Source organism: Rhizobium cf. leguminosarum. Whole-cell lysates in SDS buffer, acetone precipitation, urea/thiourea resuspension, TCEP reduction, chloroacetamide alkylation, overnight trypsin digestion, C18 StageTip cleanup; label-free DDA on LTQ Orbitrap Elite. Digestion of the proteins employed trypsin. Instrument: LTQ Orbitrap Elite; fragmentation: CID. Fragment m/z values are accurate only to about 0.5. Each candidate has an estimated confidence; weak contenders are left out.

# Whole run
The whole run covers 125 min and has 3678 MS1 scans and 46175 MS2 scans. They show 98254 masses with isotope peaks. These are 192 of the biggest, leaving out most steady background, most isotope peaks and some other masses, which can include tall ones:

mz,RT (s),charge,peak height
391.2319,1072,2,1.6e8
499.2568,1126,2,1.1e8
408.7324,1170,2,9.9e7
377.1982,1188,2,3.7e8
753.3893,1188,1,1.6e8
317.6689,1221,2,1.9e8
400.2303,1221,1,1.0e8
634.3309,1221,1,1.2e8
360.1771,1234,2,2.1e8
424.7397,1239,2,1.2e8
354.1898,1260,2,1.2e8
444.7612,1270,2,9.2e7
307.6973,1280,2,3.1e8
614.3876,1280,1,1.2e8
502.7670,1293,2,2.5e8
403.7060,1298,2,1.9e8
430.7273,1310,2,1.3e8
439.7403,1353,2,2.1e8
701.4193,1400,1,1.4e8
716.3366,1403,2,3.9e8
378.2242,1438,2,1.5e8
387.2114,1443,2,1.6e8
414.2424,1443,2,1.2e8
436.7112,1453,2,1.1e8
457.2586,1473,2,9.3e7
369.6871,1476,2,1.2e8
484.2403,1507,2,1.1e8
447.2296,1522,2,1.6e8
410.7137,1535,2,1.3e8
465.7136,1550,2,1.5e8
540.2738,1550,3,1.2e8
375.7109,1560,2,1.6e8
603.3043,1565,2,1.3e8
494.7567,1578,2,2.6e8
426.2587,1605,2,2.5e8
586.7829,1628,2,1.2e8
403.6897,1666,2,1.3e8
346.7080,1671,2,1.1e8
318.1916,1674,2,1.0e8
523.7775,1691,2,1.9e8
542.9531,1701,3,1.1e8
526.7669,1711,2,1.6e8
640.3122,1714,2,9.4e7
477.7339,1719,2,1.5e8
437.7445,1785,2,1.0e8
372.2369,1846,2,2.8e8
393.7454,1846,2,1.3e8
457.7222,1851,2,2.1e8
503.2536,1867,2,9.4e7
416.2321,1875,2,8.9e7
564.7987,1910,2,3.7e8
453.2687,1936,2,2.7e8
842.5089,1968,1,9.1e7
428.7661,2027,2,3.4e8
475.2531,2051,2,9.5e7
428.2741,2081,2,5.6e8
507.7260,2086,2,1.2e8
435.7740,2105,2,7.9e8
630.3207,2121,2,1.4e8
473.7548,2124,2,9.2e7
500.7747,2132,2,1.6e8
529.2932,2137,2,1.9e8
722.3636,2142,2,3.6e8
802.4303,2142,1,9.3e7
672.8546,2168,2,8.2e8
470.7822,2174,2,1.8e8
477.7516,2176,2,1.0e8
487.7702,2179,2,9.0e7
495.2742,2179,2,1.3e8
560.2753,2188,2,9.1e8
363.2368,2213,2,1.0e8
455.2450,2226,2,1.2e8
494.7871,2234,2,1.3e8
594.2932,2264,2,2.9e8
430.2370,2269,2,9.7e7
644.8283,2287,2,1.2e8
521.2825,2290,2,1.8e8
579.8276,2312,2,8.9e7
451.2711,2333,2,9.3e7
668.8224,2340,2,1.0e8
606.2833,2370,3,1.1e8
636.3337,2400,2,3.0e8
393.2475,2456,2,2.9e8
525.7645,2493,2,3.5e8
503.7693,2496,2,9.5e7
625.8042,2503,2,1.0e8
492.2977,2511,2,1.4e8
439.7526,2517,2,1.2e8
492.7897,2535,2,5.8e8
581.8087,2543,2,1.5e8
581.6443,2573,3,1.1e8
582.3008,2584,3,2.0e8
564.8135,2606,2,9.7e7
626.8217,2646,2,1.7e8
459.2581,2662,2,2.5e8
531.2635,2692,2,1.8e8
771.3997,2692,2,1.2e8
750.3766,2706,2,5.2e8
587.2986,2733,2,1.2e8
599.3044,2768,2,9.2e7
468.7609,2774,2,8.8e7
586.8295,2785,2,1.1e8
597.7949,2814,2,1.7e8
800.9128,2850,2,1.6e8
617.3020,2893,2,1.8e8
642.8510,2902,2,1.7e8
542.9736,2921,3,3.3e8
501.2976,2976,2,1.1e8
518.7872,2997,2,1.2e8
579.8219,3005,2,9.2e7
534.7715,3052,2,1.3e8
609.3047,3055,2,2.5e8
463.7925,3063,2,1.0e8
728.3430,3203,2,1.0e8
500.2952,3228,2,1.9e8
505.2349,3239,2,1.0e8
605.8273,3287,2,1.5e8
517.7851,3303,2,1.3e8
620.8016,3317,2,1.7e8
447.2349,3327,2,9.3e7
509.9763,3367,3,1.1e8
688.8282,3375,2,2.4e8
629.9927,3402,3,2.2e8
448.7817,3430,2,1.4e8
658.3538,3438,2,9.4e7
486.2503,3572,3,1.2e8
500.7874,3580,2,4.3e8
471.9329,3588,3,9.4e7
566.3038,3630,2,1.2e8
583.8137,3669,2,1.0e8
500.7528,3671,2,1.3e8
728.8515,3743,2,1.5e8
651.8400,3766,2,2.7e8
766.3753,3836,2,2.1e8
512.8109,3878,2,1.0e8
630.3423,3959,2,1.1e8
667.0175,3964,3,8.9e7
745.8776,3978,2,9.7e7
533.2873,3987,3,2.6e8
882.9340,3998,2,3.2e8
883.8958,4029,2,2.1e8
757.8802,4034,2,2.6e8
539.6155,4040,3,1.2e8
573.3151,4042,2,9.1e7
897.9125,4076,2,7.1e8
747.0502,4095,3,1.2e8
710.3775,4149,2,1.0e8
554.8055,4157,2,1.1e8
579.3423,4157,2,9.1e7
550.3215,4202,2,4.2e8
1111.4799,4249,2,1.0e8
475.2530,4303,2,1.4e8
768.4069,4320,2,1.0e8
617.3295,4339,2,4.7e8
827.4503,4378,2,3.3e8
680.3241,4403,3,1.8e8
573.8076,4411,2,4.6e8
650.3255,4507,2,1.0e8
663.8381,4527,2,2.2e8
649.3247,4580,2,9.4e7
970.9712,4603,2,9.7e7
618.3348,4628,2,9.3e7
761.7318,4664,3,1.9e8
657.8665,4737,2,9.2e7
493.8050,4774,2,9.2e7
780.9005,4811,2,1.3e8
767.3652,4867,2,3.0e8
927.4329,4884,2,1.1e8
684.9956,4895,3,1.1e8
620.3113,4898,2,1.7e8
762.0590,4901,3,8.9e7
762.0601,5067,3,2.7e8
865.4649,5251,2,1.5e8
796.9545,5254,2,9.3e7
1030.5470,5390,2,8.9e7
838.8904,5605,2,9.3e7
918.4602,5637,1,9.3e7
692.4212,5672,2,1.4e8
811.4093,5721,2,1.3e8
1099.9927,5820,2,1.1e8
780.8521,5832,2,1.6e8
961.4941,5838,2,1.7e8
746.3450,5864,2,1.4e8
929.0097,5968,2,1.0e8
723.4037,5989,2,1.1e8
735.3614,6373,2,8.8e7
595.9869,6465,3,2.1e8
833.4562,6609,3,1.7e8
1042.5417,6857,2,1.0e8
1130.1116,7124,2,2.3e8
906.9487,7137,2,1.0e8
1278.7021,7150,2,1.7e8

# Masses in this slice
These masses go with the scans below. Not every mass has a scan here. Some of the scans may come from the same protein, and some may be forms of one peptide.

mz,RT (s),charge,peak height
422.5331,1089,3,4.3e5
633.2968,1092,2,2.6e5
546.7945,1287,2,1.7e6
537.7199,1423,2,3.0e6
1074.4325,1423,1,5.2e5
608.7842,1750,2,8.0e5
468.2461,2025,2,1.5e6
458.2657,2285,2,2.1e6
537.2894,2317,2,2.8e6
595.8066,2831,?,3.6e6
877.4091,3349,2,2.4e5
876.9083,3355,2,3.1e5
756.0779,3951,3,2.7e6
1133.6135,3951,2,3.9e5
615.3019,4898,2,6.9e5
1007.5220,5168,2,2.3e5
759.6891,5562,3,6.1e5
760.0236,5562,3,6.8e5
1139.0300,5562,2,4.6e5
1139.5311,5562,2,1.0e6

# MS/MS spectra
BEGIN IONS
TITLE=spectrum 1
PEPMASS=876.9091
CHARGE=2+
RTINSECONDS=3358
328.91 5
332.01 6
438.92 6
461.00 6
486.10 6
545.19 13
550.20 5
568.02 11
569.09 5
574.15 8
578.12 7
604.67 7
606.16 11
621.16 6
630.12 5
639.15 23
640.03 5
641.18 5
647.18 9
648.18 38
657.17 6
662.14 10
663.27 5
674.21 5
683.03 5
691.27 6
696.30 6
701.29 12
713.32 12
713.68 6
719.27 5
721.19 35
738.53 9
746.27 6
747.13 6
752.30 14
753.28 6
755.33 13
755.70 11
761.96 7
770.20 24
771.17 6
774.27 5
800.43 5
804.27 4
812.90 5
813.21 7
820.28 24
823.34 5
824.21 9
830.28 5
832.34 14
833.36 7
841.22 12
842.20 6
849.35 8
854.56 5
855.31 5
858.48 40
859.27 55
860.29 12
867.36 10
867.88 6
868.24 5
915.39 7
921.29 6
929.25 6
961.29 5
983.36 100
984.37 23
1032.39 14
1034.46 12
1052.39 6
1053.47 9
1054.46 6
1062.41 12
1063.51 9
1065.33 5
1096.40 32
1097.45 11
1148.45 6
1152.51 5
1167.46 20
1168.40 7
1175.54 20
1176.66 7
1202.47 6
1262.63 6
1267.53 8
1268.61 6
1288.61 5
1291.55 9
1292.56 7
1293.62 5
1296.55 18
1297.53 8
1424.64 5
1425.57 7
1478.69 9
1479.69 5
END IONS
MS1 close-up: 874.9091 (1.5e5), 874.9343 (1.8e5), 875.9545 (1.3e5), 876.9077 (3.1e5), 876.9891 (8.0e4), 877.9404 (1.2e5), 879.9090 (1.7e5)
Labelled peaks:
606.16,y6
721.19,y7 +D
820.28,y8 +V
983.36,y9 +Y
1096.40,y10 +I
1167.46,y11 +A
1296.55,y12 +E
1424.64,y13 +Q
657.17,b7
770.20,b8 +I
1032.39,b10 +YV
568.02,b6-H2O
639.15,b7-H2O
752.30,b8-H2O
915.39,b9-H2O
867.88,prec-H2O 2+
640.03,b7-H2O isotope
771.17,b8 isotope
984.37,y9 isotope
1097.45,y10 isotope
1168.40,y11 isotope
1297.53,y12 isotope
Ranked matches:
1. EAGAQEAIYVDGDGMVK (confidence 0.99)
Source protein: Probable branched-chain-amino-acid aminotransferase (FHS25_003975, A0ABR6GB51, Rhizobium laguerreae)

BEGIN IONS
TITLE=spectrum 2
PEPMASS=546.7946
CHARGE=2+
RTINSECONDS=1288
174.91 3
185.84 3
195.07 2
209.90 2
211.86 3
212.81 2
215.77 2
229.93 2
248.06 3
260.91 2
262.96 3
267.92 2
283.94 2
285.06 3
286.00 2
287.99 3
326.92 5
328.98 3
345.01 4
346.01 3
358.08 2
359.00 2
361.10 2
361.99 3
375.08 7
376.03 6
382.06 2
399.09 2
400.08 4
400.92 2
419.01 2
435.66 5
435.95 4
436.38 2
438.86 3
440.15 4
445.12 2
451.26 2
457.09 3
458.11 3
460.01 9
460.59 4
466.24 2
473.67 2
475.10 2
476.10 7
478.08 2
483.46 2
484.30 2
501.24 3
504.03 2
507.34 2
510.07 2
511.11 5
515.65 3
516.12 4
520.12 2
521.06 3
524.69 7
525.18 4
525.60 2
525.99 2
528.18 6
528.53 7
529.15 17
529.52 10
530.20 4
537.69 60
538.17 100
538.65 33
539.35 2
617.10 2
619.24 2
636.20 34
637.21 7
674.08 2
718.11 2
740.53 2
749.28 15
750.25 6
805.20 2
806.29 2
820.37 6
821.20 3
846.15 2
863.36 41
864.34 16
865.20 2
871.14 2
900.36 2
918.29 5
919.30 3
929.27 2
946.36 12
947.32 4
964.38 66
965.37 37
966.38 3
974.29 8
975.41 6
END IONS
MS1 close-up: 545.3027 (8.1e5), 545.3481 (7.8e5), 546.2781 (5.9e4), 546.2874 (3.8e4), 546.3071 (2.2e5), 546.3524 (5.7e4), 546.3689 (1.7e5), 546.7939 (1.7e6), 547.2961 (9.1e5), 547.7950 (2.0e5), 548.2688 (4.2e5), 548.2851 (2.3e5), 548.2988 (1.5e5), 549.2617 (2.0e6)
Labelled peaks:
476.10,y4
636.20,y5 +C(+57.02)
749.28,y6 +L
863.36,y7 +N
964.38,y8 +T
457.09,b4
918.29,b8
460.01,b8 2+
946.36,y8-H2O
440.15,b4-NH3
900.36,b8-H2O
538.17,prec-H2O 2+
637.21,y5 isotope
750.25,y6 isotope
864.34,y7 isotope
919.30,b8 isotope
965.37,y8 isotope
Ranked matches:
1. KTNLC(+57.02)TSIR (confidence 0.99)
Source protein: S-(hydroxymethyl)glutathione dehydrogenase (HLI17_02070, A0A7Y2R0G8, Rhizobium laguerreae)

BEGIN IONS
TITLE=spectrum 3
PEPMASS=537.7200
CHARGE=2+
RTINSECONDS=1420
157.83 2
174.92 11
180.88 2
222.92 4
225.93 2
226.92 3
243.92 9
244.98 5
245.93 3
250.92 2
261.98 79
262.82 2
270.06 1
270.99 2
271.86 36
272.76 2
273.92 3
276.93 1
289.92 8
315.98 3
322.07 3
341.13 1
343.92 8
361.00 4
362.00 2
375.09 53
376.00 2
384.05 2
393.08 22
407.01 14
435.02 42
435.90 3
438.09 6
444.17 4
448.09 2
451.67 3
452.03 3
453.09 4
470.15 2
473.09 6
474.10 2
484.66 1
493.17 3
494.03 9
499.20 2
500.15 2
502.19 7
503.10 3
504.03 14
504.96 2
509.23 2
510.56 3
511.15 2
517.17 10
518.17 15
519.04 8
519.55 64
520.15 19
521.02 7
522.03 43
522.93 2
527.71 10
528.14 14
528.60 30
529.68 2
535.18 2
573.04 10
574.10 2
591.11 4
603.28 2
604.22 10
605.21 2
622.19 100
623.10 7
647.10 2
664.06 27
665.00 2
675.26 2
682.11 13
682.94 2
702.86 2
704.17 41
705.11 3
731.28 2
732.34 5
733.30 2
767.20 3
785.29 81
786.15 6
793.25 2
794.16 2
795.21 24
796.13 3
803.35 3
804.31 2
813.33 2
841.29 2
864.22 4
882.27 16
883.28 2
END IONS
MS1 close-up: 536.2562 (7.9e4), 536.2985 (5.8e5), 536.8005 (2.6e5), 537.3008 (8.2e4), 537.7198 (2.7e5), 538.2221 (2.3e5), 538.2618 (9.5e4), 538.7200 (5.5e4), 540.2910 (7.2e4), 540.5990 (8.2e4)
Labelled peaks:
174.92,y1 +R
375.09,y3 +LS
535.18,y4 +C(+57.02)
622.19,y5 +S
785.29,y6 +Y
393.08,y6 2+
473.09,y7 2+ +C(+57.02)
289.92,b2 +EC(+57.02)
453.09,b3 +Y
517.17,y4-H2O
518.17,y4-NH3
604.22,y5-H2O
767.20,y6-H2O
271.86,b2-H2O
435.02,b3-H2O
522.03,b4-H2O
682.11,b5-H2O
795.21,b6-H2O
882.27,b7-H2O
261.98,y2 or a2
528.60,prec-H2O 2+
376.00,y3 isotope
435.90,b3-H2O isotope
522.93,b4-H2O isotope
623.10,y5 isotope
682.94,b5-H2O isotope
786.15,y6 isotope
796.13,b6-H2O isotope
883.28,b7-H2O isotope
Ranked matches:
1. EC(+57.02)YSC(+57.02)LSR (confidence 0.99)
Source protein: S-(hydroxymethyl)glutathione dehydrogenase (HLI17_02070, A0A7Y2R0G8, Rhizobium laguerreae)

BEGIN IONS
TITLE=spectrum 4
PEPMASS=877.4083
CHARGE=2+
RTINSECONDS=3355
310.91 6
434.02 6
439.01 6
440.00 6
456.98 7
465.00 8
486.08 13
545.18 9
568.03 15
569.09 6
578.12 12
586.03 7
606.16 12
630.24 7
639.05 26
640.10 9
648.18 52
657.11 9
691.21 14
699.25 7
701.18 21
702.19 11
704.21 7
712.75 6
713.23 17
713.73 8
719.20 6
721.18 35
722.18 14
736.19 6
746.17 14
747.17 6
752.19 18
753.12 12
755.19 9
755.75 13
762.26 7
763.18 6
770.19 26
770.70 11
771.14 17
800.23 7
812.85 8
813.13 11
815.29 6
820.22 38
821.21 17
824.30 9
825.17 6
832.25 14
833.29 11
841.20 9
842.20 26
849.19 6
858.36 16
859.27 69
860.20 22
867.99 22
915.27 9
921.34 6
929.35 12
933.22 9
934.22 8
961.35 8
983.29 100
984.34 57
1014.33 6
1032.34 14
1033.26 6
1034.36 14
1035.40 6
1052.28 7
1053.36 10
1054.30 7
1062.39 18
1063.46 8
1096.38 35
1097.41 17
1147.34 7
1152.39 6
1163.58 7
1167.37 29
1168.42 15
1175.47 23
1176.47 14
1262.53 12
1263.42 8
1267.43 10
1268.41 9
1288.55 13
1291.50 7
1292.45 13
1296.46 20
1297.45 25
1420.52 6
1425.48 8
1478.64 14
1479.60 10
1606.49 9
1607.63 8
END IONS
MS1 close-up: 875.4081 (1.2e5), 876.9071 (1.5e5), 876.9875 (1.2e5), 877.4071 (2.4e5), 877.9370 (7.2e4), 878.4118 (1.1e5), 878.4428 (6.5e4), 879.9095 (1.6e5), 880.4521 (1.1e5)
Labelled peaks:
434.02,y4
606.16,y6 +GD
721.18,y7 +D
820.22,y8 +V
983.29,y9 +Y
1096.38,y10 +I
1167.37,y11 +A
1296.46,y12 +E
712.75,y13 2+ +Q
456.98,b5
586.03,b6 +E
657.11,b7 +A
770.19,b8 +I
933.22,b9 +Y
1032.34,b10 +V
1147.34,b11 +D
1606.49,b16
310.91,b4-H2O
439.01,b5-H2O
568.03,b6-H2O
639.05,b7-H2O
752.19,b8-H2O
915.27,b9-H2O
1014.33,b10-H2O
1291.50,a13
867.99,prec-H2O 2+
722.18,y7 isotope
753.12,b8-H2O isotope
821.21,y8 isotope
984.34,y9 isotope
1033.26,b10 isotope
1097.41,y10 isotope
1168.42,y11 isotope
1607.63,b16 isotope
Ranked matches:
1. EAGAQEAIYVDGDGMVK with an M+1 precursor (confidence 0.99)
Source protein: Probable branched-chain-amino-acid aminotransferase (FHS25_003975, A0ABR6GB51, Rhizobium laguerreae)

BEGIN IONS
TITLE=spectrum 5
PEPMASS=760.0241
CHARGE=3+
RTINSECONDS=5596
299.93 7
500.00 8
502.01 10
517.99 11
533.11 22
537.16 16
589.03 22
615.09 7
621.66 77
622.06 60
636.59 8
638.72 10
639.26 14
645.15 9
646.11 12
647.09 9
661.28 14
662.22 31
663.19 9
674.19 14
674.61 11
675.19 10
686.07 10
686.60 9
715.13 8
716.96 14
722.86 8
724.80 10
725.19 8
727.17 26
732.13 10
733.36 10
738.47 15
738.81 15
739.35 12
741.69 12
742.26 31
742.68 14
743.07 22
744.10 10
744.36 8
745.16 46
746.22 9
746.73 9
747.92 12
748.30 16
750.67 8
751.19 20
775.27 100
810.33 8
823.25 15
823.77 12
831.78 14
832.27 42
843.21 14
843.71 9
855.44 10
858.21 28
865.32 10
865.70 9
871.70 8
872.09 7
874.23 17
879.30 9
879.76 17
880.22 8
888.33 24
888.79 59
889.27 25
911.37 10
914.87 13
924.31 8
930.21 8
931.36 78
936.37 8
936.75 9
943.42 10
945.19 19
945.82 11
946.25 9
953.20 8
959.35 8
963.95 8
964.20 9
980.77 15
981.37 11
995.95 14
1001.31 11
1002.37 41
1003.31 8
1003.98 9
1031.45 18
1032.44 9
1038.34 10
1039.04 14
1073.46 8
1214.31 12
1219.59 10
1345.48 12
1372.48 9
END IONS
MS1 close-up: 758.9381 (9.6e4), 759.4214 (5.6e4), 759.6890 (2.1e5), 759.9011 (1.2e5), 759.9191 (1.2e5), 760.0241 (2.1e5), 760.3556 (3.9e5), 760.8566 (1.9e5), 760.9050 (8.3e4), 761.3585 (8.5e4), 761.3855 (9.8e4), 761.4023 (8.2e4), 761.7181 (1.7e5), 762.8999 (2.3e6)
Labelled peaks:
911.37,y8
638.72,y11 2+ +EVH
674.61,y12 2+ +A
832.27,y14 2+ +EW
888.79,y15 2+ +L
945.19,y16 2+ +L
980.77,y17 2+ +A
1038.34,y18 2+ +D
744.36,b7
930.21,b8 +W
843.21,b15 2+
953.20,b17 2+ +YG
1031.45,y9-NH3
1032.44,y9-NH3 isotope
Ranked matches:
1. DSDALLEWAEVHGNFYGTPR with an M+1 precursor (confidence 0.85)
2. something unlisted (confidence 0.15)
Source protein: Guanylate kinase (gmk, A0A1S9H4R6, Rhizobium laguerreae)

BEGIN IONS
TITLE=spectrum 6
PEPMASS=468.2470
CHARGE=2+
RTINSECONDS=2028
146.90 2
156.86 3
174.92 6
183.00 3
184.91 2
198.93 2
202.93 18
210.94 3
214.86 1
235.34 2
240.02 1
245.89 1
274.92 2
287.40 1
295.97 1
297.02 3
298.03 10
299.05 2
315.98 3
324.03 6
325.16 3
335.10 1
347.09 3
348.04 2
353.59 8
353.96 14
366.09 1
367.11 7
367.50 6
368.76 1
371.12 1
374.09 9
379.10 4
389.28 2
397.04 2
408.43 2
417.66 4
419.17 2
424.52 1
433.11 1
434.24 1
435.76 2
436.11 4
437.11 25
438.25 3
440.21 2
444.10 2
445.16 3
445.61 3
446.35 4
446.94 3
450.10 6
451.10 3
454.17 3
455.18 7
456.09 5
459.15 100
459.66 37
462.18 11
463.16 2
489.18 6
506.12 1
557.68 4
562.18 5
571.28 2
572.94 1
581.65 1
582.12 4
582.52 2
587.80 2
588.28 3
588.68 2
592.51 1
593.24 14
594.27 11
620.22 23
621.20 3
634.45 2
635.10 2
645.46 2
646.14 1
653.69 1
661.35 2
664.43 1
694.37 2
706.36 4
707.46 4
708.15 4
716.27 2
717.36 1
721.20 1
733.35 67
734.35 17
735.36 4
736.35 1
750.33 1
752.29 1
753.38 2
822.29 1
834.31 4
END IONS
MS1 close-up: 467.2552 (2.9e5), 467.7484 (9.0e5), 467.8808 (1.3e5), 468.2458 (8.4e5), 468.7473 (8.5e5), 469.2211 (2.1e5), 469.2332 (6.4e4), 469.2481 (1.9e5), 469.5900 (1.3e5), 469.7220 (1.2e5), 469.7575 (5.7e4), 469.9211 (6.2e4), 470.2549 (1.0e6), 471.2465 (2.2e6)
Labelled peaks:
374.09,y4
489.18,y5 +D
620.22,y6 +M
733.35,y7 +L
367.11,y7 2+
834.31,y8 +T
417.66,y8 2+
202.93,b2 +TT
562.18,b5 +LMD
716.27,y7-NH3
298.03,b3-H2O
419.17,a4
459.15,prec-H2O 2+
621.20,y6 isotope
717.36,y7-NH3 isotope
734.35,y7 isotope
Ranked matches:
1. TTLMDVGAK (confidence 0.99)
Source protein: Probable branched-chain-amino-acid aminotransferase (FHS25_003975, A0ABR6GB51, Rhizobium laguerreae)

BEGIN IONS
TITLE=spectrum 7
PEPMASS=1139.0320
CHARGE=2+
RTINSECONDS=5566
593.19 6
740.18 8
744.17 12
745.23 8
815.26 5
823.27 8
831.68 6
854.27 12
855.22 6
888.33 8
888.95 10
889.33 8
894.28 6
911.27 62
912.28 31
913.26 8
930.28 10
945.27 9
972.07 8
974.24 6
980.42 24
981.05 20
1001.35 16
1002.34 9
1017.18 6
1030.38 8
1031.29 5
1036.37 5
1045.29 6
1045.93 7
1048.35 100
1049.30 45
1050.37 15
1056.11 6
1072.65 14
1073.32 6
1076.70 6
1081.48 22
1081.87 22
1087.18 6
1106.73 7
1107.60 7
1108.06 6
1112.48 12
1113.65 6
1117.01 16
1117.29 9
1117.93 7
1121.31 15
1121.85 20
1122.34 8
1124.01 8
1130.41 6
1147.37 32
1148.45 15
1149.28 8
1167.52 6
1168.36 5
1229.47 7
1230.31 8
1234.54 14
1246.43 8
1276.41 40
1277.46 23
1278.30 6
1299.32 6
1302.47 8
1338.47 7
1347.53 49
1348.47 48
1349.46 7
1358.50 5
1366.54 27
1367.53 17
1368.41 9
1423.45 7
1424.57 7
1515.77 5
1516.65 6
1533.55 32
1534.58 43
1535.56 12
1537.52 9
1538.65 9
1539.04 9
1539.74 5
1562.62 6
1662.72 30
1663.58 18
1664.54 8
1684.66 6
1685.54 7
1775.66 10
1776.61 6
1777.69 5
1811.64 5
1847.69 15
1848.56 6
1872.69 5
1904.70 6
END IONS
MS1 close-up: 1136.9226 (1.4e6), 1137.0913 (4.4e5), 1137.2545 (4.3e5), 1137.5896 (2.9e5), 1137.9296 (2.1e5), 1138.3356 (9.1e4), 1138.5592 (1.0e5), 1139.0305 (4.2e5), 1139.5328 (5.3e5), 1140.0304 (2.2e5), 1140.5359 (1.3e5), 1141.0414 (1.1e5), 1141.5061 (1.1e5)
Labelled peaks:
593.19,y5
740.18,y6 +F
854.27,y7 +N
911.27,y8 +G
1048.35,y9 +H
1147.37,y10 +V
1276.41,y11 +E
1347.53,y12 +A
1533.55,y13 +W
1662.72,y14 +E
1775.66,y15 +L
888.33,y15 2+
980.42,y17 2+ +AL
1081.87,y19 2+ +SD
744.17,b7
930.28,b8 +W
1001.35,b9 +A
1229.47,b11 +EV
1366.54,b12 +H
1423.45,b13 +G
1537.52,b14 +N
1684.66,b15 +F
1847.69,b16 +Y
1904.70,b17 +G
894.28,y8-NH3
1030.38,y9-H2O
1516.65,y13-NH3
1338.47,a12
855.22,y7 isotope
912.28,y8 isotope
1002.34,b9 isotope
1049.30,y9 isotope
1148.45,y10 isotope
1277.46,y11 isotope
1348.47,y12 isotope
1367.53,b12 isotope
1424.57,b13 isotope
1538.65,b14 isotope
1663.58,y14 isotope
1685.54,b15 isotope
1776.61,y15 isotope
1848.56,b16 isotope
Ranked matches:
1. DSDALLEWAEVHGNFYGTPR (confidence 0.99)
Source protein: Guanylate kinase (gmk, A0A1S9H4R6, Rhizobium laguerreae)

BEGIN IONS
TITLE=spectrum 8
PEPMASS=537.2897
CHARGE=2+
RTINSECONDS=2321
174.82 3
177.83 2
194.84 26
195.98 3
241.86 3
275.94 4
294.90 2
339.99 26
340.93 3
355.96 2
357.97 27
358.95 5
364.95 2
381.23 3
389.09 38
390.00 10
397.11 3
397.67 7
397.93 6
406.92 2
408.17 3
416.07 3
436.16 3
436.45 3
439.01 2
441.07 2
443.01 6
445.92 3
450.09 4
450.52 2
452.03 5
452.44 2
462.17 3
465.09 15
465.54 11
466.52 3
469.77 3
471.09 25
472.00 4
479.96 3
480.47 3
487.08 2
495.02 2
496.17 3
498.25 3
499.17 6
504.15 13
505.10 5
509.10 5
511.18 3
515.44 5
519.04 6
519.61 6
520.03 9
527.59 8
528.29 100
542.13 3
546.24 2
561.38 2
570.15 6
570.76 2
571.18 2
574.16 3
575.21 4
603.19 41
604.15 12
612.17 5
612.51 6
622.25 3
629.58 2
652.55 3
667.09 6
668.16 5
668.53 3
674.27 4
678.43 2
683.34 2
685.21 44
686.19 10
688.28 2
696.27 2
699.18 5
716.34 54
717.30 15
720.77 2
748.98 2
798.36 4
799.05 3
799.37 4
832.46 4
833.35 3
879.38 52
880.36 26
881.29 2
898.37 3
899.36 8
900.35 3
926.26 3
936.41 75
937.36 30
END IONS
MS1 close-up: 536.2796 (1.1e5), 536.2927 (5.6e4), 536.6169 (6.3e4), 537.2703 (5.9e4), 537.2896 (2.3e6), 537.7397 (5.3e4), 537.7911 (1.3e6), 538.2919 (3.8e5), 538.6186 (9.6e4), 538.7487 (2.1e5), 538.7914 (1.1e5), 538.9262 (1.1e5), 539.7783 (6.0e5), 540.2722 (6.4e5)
Labelled peaks:
389.09,y3 +LTR
504.15,y4 +D
603.19,y5 +V
716.34,y6 +I
879.38,y7 +Y
936.41,y8 +G
194.84,b2 +HG
357.97,b3 +Y
471.09,b4 +I
570.15,b5 +V
685.21,b6 +D
798.36,b7 +L
899.36,b8 +T
339.99,b3-H2O
528.29,prec-H2O 2+
358.95,b3 isotope
390.00,y3 isotope
472.00,b4 isotope
505.10,y4 isotope
604.15,y5 isotope
686.19,b6 isotope
717.30,y6 isotope
880.36,y7 isotope
900.35,b8 isotope
937.36,y8 isotope
Ranked matches:
1. HGYIVDLTR (confidence 0.99)
Source protein: Probable branched-chain-amino-acid aminotransferase (FHS25_003975, A0ABR6GB51, Rhizobium laguerreae)

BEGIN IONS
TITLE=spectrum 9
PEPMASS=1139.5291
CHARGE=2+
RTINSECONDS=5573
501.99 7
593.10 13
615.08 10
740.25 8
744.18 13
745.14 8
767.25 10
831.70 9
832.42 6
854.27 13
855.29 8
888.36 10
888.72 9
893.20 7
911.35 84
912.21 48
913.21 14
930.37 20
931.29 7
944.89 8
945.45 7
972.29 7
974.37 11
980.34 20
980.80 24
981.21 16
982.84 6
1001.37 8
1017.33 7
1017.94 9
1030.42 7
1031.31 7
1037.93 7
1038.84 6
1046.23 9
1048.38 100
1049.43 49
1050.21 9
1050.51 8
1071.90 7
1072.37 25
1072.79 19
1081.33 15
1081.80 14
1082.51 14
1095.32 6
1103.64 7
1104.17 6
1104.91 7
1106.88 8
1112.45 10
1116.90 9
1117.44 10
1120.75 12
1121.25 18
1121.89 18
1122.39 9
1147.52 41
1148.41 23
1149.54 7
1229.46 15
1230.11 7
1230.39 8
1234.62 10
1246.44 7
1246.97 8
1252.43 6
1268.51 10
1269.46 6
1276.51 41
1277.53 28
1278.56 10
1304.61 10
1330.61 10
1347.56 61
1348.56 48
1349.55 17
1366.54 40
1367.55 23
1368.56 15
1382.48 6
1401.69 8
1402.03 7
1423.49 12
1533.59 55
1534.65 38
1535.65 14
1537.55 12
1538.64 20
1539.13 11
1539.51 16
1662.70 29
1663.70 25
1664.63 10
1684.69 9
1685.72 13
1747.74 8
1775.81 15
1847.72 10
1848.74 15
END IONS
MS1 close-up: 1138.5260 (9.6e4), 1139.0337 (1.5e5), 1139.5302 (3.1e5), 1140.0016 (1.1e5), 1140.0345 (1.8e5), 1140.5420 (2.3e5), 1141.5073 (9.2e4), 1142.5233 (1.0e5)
Labelled peaks:
593.10,y5
740.25,y6 +F
854.27,y7 +N
911.35,y8 +G
1048.38,y9 +H
1147.52,y10 +V
1276.51,y11 +E
1347.56,y12 +A
1533.59,y13 +W
767.25,y13 2+
1662.70,y14 +E
1775.81,y15 +L
888.36,y15 2+
944.89,y16 2+ +L
980.34,y17 2+ +A
1037.93,y18 2+ +D
501.99,b5
615.08,b6 +L
744.18,b7 +E
930.37,b8 +W
1001.37,b9 +A
1229.46,b11 +EV
1366.54,b12 +H
1423.49,b13 +G
1537.55,b14 +N
1684.69,b15 +F
1847.72,b16 +Y
1030.42,y9-H2O
1031.31,y9-NH3
1112.45,b10-H2O
745.14,b7 isotope
855.29,y7 isotope
912.21,y8 isotope
931.29,b8 isotope
1049.43,y9 isotope
1148.41,y10 isotope
1277.53,y11 isotope
1348.56,y12 isotope
1367.55,b12 isotope
1534.65,y13 isotope
1663.70,y14 isotope
Ranked matches:
1. DSDALLEWAEVHGNFYGTPR with an M+1 precursor (confidence 0.99)
Source protein: Guanylate kinase (gmk, A0A1S9H4R6, Rhizobium laguerreae)

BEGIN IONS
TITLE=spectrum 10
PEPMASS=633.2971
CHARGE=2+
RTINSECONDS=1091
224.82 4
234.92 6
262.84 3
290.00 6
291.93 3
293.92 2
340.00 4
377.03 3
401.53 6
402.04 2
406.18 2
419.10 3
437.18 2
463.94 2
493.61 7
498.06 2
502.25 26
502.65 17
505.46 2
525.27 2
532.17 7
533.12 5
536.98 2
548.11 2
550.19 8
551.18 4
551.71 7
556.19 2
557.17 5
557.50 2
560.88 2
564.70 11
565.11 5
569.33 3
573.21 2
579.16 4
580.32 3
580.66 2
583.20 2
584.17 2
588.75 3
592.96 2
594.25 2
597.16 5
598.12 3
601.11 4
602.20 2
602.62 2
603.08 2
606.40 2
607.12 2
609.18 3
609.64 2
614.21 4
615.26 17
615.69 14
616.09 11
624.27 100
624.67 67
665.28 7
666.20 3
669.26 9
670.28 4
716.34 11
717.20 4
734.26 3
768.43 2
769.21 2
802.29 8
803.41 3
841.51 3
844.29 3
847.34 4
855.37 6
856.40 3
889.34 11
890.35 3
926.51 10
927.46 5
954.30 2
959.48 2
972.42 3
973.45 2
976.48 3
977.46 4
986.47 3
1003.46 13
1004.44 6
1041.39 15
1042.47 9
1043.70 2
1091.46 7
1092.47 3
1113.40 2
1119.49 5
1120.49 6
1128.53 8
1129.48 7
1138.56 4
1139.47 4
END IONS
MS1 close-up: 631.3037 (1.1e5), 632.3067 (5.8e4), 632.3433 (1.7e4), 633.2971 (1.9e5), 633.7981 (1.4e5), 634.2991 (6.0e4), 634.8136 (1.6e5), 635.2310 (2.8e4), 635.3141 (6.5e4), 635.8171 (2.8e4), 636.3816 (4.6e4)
Labelled peaks:
419.10,y3 +EDR
532.17,y4 +I
669.26,y5 +H
855.37,y7 +SV
926.51,y8 +A
1041.39,y9 +D
1128.53,y10 +S
564.70,y10 2+
340.00,b3 +HSD
597.16,b6 +ASV
734.26,b7 +H
847.34,b8 +I
976.48,b9 +E
1091.46,b10 +D
579.16,b6-H2O
716.34,b7-H2O
624.27,prec-H2O 2+
670.28,y5 isotope
717.20,b7-H2O isotope
856.40,y7 isotope
927.46,y8 isotope
1042.47,y9 isotope
1092.47,b10 isotope
1129.48,y10 isotope
Ranked matches:
1. HSDASVHIEDR (confidence 0.99)
Source protein: Probable branched-chain-amino-acid aminotransferase (FHS25_003975, A0ABR6GB51, Rhizobium laguerreae)

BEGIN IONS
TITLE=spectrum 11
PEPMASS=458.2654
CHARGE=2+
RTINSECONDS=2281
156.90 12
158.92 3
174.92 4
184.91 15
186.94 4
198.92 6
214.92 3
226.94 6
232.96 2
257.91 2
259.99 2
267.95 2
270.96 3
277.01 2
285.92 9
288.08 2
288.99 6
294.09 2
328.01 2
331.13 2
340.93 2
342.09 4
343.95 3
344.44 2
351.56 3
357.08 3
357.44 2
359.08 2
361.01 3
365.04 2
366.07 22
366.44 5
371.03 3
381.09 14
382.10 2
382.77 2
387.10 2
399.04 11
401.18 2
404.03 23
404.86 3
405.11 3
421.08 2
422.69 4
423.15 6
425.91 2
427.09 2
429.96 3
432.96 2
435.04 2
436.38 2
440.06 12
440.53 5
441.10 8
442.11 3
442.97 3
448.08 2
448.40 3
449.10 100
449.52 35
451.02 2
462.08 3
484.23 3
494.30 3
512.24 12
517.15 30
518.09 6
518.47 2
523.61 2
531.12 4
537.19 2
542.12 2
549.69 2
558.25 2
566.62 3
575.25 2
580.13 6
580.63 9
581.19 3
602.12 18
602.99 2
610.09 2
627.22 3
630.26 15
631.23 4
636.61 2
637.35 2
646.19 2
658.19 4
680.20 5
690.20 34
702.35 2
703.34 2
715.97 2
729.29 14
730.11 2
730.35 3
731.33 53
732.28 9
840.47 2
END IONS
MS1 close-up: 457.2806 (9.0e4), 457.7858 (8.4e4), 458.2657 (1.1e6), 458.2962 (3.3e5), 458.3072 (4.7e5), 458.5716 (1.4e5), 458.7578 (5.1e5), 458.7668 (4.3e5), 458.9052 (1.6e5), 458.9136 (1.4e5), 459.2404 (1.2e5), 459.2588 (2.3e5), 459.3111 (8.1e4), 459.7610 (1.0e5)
Labelled peaks:
174.92,y1 +R
288.99,y2 +N
404.03,y3 +D
517.15,y4 +I
630.26,y5 +L
731.33,y6 +T
366.07,y6 2+
184.91,b2 +AI
285.92,b3 +T
399.04,b4 +L
512.24,b5 +I
627.22,b6 +D
270.96,y2-H2O
387.10,y3-NH3
267.95,b3-H2O
381.09,b4-H2O
484.23,a5
156.90,a2 or y1-H2O
449.10,prec-H2O 2+
382.10,b4-H2O isotope
404.86,y3 isotope
518.09,y4 isotope
631.23,y5 isotope
732.28,y6 isotope
Ranked matches:
1. AITLIDNR (confidence 0.50)
2. AITLLDNR (confidence 0.50)
These differ only by I and L, which have the same mass.
Source protein: Probable branched-chain-amino-acid aminotransferase (FHS25_003975, A0ABR6GB51, Rhizobium laguerreae)

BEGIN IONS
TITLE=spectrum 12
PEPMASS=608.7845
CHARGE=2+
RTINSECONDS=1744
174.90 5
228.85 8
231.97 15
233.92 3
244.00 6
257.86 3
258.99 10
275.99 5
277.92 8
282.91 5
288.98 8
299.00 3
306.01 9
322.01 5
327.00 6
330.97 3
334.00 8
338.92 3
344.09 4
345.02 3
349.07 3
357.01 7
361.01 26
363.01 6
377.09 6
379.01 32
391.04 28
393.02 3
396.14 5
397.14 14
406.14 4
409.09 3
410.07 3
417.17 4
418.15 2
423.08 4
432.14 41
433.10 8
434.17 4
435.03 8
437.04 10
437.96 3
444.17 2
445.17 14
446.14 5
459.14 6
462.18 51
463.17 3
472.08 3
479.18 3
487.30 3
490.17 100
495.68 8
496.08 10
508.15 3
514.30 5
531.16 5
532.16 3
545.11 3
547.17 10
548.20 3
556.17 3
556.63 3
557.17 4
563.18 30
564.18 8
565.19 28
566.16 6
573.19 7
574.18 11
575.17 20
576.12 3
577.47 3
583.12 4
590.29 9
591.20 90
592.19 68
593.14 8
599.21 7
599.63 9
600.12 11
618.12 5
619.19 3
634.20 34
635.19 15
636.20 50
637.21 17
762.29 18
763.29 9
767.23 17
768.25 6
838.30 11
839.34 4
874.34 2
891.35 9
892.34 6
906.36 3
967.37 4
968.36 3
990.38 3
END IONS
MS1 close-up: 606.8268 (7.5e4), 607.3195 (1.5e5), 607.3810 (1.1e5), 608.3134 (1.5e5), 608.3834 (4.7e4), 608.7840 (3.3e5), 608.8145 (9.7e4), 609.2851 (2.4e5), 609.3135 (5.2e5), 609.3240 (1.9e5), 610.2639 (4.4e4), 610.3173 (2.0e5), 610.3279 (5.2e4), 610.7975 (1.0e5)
Labelled peaks:
231.97,y2 +GR
361.01,y3 +E
432.14,y4 +A
563.18,y5 +M
634.20,y6 +A
762.29,y7 +Q
891.35,y8 +E
990.38,y9 +V
583.12,b5
344.09,y3-NH3
874.34,y8-NH3
437.04,b4-H2O
565.19,b5-H2O
636.20,b6-H2O
767.23,b7-H2O
838.30,b8-H2O
967.37,b9-H2O
599.63,prec-H2O 2+
433.10,y4 isotope
437.96,b4-H2O isotope
564.18,y5 isotope
635.19,y6 isotope
763.29,y7 isotope
892.34,y8 isotope
Ranked matches:
1. EPVEQAMAEGR (confidence 0.99)
Source protein: Guanylate kinase (gmk, A0A1S9H4R6, Rhizobium laguerreae)

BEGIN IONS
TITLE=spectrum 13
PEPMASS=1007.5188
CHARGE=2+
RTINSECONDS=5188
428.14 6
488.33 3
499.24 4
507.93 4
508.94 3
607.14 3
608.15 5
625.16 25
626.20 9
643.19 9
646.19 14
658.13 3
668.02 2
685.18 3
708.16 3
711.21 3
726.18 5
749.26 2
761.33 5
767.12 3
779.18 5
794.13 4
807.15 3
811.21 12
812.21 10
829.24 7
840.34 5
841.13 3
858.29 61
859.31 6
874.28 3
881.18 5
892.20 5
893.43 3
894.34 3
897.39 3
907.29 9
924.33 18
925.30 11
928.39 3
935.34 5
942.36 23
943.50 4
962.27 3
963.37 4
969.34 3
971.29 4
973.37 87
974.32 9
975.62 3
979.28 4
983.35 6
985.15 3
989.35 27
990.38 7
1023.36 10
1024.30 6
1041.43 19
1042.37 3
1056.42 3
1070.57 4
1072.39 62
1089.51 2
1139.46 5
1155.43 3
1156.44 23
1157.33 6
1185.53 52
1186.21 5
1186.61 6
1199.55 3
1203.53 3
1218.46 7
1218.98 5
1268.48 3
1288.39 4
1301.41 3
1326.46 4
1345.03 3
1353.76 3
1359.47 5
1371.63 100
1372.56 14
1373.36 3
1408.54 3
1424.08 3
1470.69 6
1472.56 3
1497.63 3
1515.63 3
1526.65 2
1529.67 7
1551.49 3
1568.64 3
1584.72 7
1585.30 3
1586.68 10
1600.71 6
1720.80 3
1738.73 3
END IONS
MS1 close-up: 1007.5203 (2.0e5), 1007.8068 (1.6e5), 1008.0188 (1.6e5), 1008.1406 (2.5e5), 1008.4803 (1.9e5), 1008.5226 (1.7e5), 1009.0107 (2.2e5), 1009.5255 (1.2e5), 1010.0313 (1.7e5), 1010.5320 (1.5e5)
Labelled peaks:
488.33,y4
646.19,y6 +GT
761.33,y7 +D
858.29,y8 +P
973.37,y9 +D
1072.39,y10 +V
1185.53,y11 +I
1371.63,y12 +W
1470.69,y13 +V
1584.72,y14 +N
643.19,b7
829.24,b8 +W
942.36,b9 +I
1041.43,b10 +V
1156.44,b11 +D
1526.65,b15
1738.73,b17 +LV
840.34,y8-H2O
625.16,b7-H2O
811.21,b8-H2O
924.33,b9-H2O
1023.36,b10-H2O
1139.46,b11-NH3
1408.54,b14-NH3
1720.80,b17-H2O
859.31,y8 isotope
943.50,b9 isotope
974.32,y9 isotope
1024.30,b10-H2O isotope
1042.37,b10 isotope
1157.33,b11 isotope
1372.56,y12 isotope
Ranked matches:
1. EGAATNVWIVDPDGTLVTR (confidence 0.99)
Source protein: Probable branched-chain-amino-acid aminotransferase (FHS25_003975, A0ABR6GB51, Rhizobium laguerreae)

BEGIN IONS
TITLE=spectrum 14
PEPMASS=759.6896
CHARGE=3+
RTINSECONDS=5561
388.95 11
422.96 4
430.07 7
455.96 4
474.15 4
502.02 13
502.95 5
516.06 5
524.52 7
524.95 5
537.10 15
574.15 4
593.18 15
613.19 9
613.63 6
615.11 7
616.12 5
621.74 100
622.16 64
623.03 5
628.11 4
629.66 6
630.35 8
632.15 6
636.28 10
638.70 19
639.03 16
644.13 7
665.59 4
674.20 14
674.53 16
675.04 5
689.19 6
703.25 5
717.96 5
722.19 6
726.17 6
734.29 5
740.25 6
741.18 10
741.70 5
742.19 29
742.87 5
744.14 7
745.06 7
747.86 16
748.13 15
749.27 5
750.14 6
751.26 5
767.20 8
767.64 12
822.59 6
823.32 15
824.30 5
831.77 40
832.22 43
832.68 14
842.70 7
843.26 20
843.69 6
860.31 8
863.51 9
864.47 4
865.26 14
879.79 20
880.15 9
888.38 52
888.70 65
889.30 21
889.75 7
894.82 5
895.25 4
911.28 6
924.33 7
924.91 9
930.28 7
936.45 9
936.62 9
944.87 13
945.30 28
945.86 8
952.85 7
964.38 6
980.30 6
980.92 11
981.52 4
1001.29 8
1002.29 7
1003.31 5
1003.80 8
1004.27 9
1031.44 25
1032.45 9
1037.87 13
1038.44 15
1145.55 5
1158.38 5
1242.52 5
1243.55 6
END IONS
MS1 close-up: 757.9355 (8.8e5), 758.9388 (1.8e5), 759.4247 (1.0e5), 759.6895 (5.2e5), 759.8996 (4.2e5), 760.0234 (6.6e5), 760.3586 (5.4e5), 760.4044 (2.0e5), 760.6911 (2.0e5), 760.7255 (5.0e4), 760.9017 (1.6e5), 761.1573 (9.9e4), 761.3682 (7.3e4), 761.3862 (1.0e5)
Same neutral mass as scan 7, in a different charge state and at about the same time. Recurring here: that scan's b8, b9, y5, y6, y15 2+ and y17 2+.
Labelled peaks:
593.18,y5
740.25,y6 +F
638.70,y11 2+
674.53,y12 2+ +A
767.64,y13 2+ +W
832.22,y14 2+ +E
888.70,y15 2+ +L
945.30,y16 2+ +L
980.92,y17 2+ +A
1038.44,y18 2+ +D
388.95,b4
502.02,b5 +L
930.28,b8 +LEW
1001.29,b9 +A
843.26,b15 2+
924.91,b16 2+ +Y
1003.80,b18 2+ +GT
1031.44,y9-NH3
502.95,b5 isotope
1002.29,b9 isotope
1032.45,y9-NH3 isotope
Ranked matches:
1. DSDALLEWAEVHGNFYGTPR (confidence 0.99)
Source protein: Guanylate kinase (gmk, A0A1S9H4R6, Rhizobium laguerreae)

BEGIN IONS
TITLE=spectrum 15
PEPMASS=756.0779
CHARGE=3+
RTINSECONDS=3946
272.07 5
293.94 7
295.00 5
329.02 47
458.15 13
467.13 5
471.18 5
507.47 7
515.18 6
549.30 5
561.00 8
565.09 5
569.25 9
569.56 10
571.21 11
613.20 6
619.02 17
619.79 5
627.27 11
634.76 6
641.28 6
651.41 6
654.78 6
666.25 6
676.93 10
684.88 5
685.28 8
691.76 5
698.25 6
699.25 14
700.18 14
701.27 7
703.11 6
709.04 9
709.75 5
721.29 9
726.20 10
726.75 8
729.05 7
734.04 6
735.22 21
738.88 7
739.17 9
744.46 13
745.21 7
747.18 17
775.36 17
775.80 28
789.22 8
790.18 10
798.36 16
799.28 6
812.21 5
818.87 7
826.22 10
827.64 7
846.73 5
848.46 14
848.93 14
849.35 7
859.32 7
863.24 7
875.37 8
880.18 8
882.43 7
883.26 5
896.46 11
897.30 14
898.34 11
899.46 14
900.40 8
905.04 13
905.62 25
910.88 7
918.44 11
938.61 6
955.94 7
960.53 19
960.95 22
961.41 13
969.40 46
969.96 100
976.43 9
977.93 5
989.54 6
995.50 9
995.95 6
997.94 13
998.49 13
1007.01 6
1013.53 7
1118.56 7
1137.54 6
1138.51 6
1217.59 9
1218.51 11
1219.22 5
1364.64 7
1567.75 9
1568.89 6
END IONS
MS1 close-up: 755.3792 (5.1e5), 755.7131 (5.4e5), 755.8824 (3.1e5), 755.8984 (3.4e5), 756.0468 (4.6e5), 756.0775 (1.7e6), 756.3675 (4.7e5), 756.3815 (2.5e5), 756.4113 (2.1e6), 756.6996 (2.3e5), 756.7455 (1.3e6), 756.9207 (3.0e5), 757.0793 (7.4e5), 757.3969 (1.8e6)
Labelled peaks:
272.07,y2 +PR
329.02,y3 +G
458.15,y4 +E
571.21,y5 +L
699.25,y6 +Q
899.46,y8 +TV
709.04,y20 3+
613.20,b7
1137.54,b12
569.25,b12 2+
619.02,b13 2+ +V
1567.75,b16 +MTV
848.93,b17 2+ +Q
905.04,b18 2+ +L
969.96,b19 2+ +E
998.49,b20 2+ +G
882.43,y8-NH3
775.36,b16-H2O 2+
960.53,b19-H2O 2+
735.22,y13 2+ or b15 2+
798.36,y7 or b9
896.46,b18-NH3 2+ or b18-H2O 2+
918.44,y17-NH3 2+ or y17-H2O 2+
900.40,y8 isotope
1568.89,b16 isotope
Ranked matches:
1. AAVATQAGKPLEVMTVQLEGPR (confidence 0.99)
Source protein: S-(hydroxymethyl)glutathione dehydrogenase (HLI17_02070, A0A7Y2R0G8, Rhizobium laguerreae)

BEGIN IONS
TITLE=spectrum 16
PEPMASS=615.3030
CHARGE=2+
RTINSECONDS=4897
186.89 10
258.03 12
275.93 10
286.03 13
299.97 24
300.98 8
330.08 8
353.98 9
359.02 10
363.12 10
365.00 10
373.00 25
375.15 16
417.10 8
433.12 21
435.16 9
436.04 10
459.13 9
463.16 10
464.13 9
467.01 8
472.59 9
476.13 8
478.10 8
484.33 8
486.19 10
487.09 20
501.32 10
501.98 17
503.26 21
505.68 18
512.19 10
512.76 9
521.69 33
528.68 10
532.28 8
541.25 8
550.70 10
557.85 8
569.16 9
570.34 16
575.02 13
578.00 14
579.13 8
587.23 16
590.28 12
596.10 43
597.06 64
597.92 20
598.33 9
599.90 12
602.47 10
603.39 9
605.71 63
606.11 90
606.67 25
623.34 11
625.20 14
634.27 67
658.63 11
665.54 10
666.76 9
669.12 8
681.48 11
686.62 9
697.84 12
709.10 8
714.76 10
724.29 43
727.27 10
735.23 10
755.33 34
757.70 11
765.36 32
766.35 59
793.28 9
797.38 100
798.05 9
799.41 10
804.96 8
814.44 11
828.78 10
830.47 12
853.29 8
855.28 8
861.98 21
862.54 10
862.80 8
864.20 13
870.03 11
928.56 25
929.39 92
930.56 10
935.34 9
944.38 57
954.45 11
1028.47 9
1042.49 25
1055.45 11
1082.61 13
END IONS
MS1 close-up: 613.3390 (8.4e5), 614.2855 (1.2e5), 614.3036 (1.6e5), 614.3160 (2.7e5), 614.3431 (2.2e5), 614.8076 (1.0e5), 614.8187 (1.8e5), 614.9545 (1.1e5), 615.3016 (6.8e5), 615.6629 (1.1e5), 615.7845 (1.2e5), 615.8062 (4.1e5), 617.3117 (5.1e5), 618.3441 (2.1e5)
Labelled peaks:
375.15,y3 +VTR
503.26,y4 +Q
634.27,y5 +M
797.38,y6 +Y
944.38,y7 +F
557.85,y9 2+ +GL
286.03,b3 +N(+0.98)GL
433.12,b4 +F
596.10,b5 +Y
727.27,b6 +M
855.28,b7 +Q
954.45,b8 +V
1055.45,b9 +T
486.19,y4-NH3
258.03,a3 or y2-H2O
606.11,prec-H2O 2+
Ranked matches:
1. N(+0.98)GLFYMQVTR (confidence 0.98)
Source protein: Probable branched-chain-amino-acid aminotransferase (FHS25_003975, A0ABR6GB51, Rhizobium laguerreae)

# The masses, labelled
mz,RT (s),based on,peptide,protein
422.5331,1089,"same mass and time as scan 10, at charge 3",HSDASVHIEDR,Probable branched-chain-amino-acid aminotransferase (A0ABR6GB51)
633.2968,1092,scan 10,HSDASVHIEDR,Probable branched-chain-amino-acid aminotransferase (A0ABR6GB51)
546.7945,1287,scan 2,KTNLC(+57.02)TSIR,S-(hydroxymethyl)glutathione dehydrogenase (A0A7Y2R0G8)
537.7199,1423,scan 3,EC(+57.02)YSC(+57.02)LSR,S-(hydroxymethyl)glutathione dehydrogenase (A0A7Y2R0G8)
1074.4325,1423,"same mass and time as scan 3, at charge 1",EC(+57.02)YSC(+57.02)LSR,S-(hydroxymethyl)glutathione dehydrogenase (A0A7Y2R0G8)
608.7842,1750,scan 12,EPVEQAMAEGR,gmk
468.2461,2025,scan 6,TTLMDVGAK,Probable branched-chain-amino-acid aminotransferase (A0ABR6GB51)
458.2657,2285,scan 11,AITLIDNR (I or L uncertain),Probable branched-chain-amino-acid aminotransferase (A0ABR6GB51)
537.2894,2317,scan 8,HGYIVDLTR,Probable branched-chain-amino-acid aminotransferase (A0ABR6GB51)
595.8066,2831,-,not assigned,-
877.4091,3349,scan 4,EAGAQEAIYVDGDGMVK with an M+1 precursor,Probable branched-chain-amino-acid aminotransferase (A0ABR6GB51)
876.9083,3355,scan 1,EAGAQEAIYVDGDGMVK,Probable branched-chain-amino-acid aminotransferase (A0ABR6GB51)
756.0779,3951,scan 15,AAVATQAGKPLEVMTVQLEGPR,S-(hydroxymethyl)glutathione dehydrogenase (A0A7Y2R0G8)
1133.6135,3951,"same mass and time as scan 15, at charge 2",AAVATQAGKPLEVMTVQLEGPR,S-(hydroxymethyl)glutathione dehydrogenase (A0A7Y2R0G8)
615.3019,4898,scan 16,N(+0.98)GLFYMQVTR,Probable branched-chain-amino-acid aminotransferase (A0ABR6GB51)
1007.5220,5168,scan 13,EGAATNVWIVDPDGTLVTR,Probable branched-chain-amino-acid aminotransferase (A0ABR6GB51)
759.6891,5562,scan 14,DSDALLEWAEVHGNFYGTPR,gmk
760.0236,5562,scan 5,DSDALLEWAEVHGNFYGTPR with an M+1 precursor,gmk
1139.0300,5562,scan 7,DSDALLEWAEVHGNFYGTPR,gmk
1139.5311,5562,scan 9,DSDALLEWAEVHGNFYGTPR with an M+1 precursor,gmk

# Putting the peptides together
- Scans 1, 4, 6, 8, 10, 11, 13 and 16: 7 peptides of Probable branched-chain-amino-acid aminotransferase (FHS25_003975, A0ABR6GB51, Rhizobium laguerreae). These scans cover residues 14-24, 40-48, 86-95, 135-142, 165-200 and 213-221 of its 287 residues.
- Scans 2, 3 and 15: 3 peptides of S-(hydroxymethyl)glutathione dehydrogenase (HLI17_02070, A0A7Y2R0G8, Rhizobium laguerreae). These scans cover residues 5-26 and 94-110 of its 375 residues.
- Scans 5, 7, 9, 12 and 14: 2 peptides of Guanylate kinase (gmk, A0A1S9H4R6, Rhizobium laguerreae). These scans cover residues 76-106 of its 220 residues.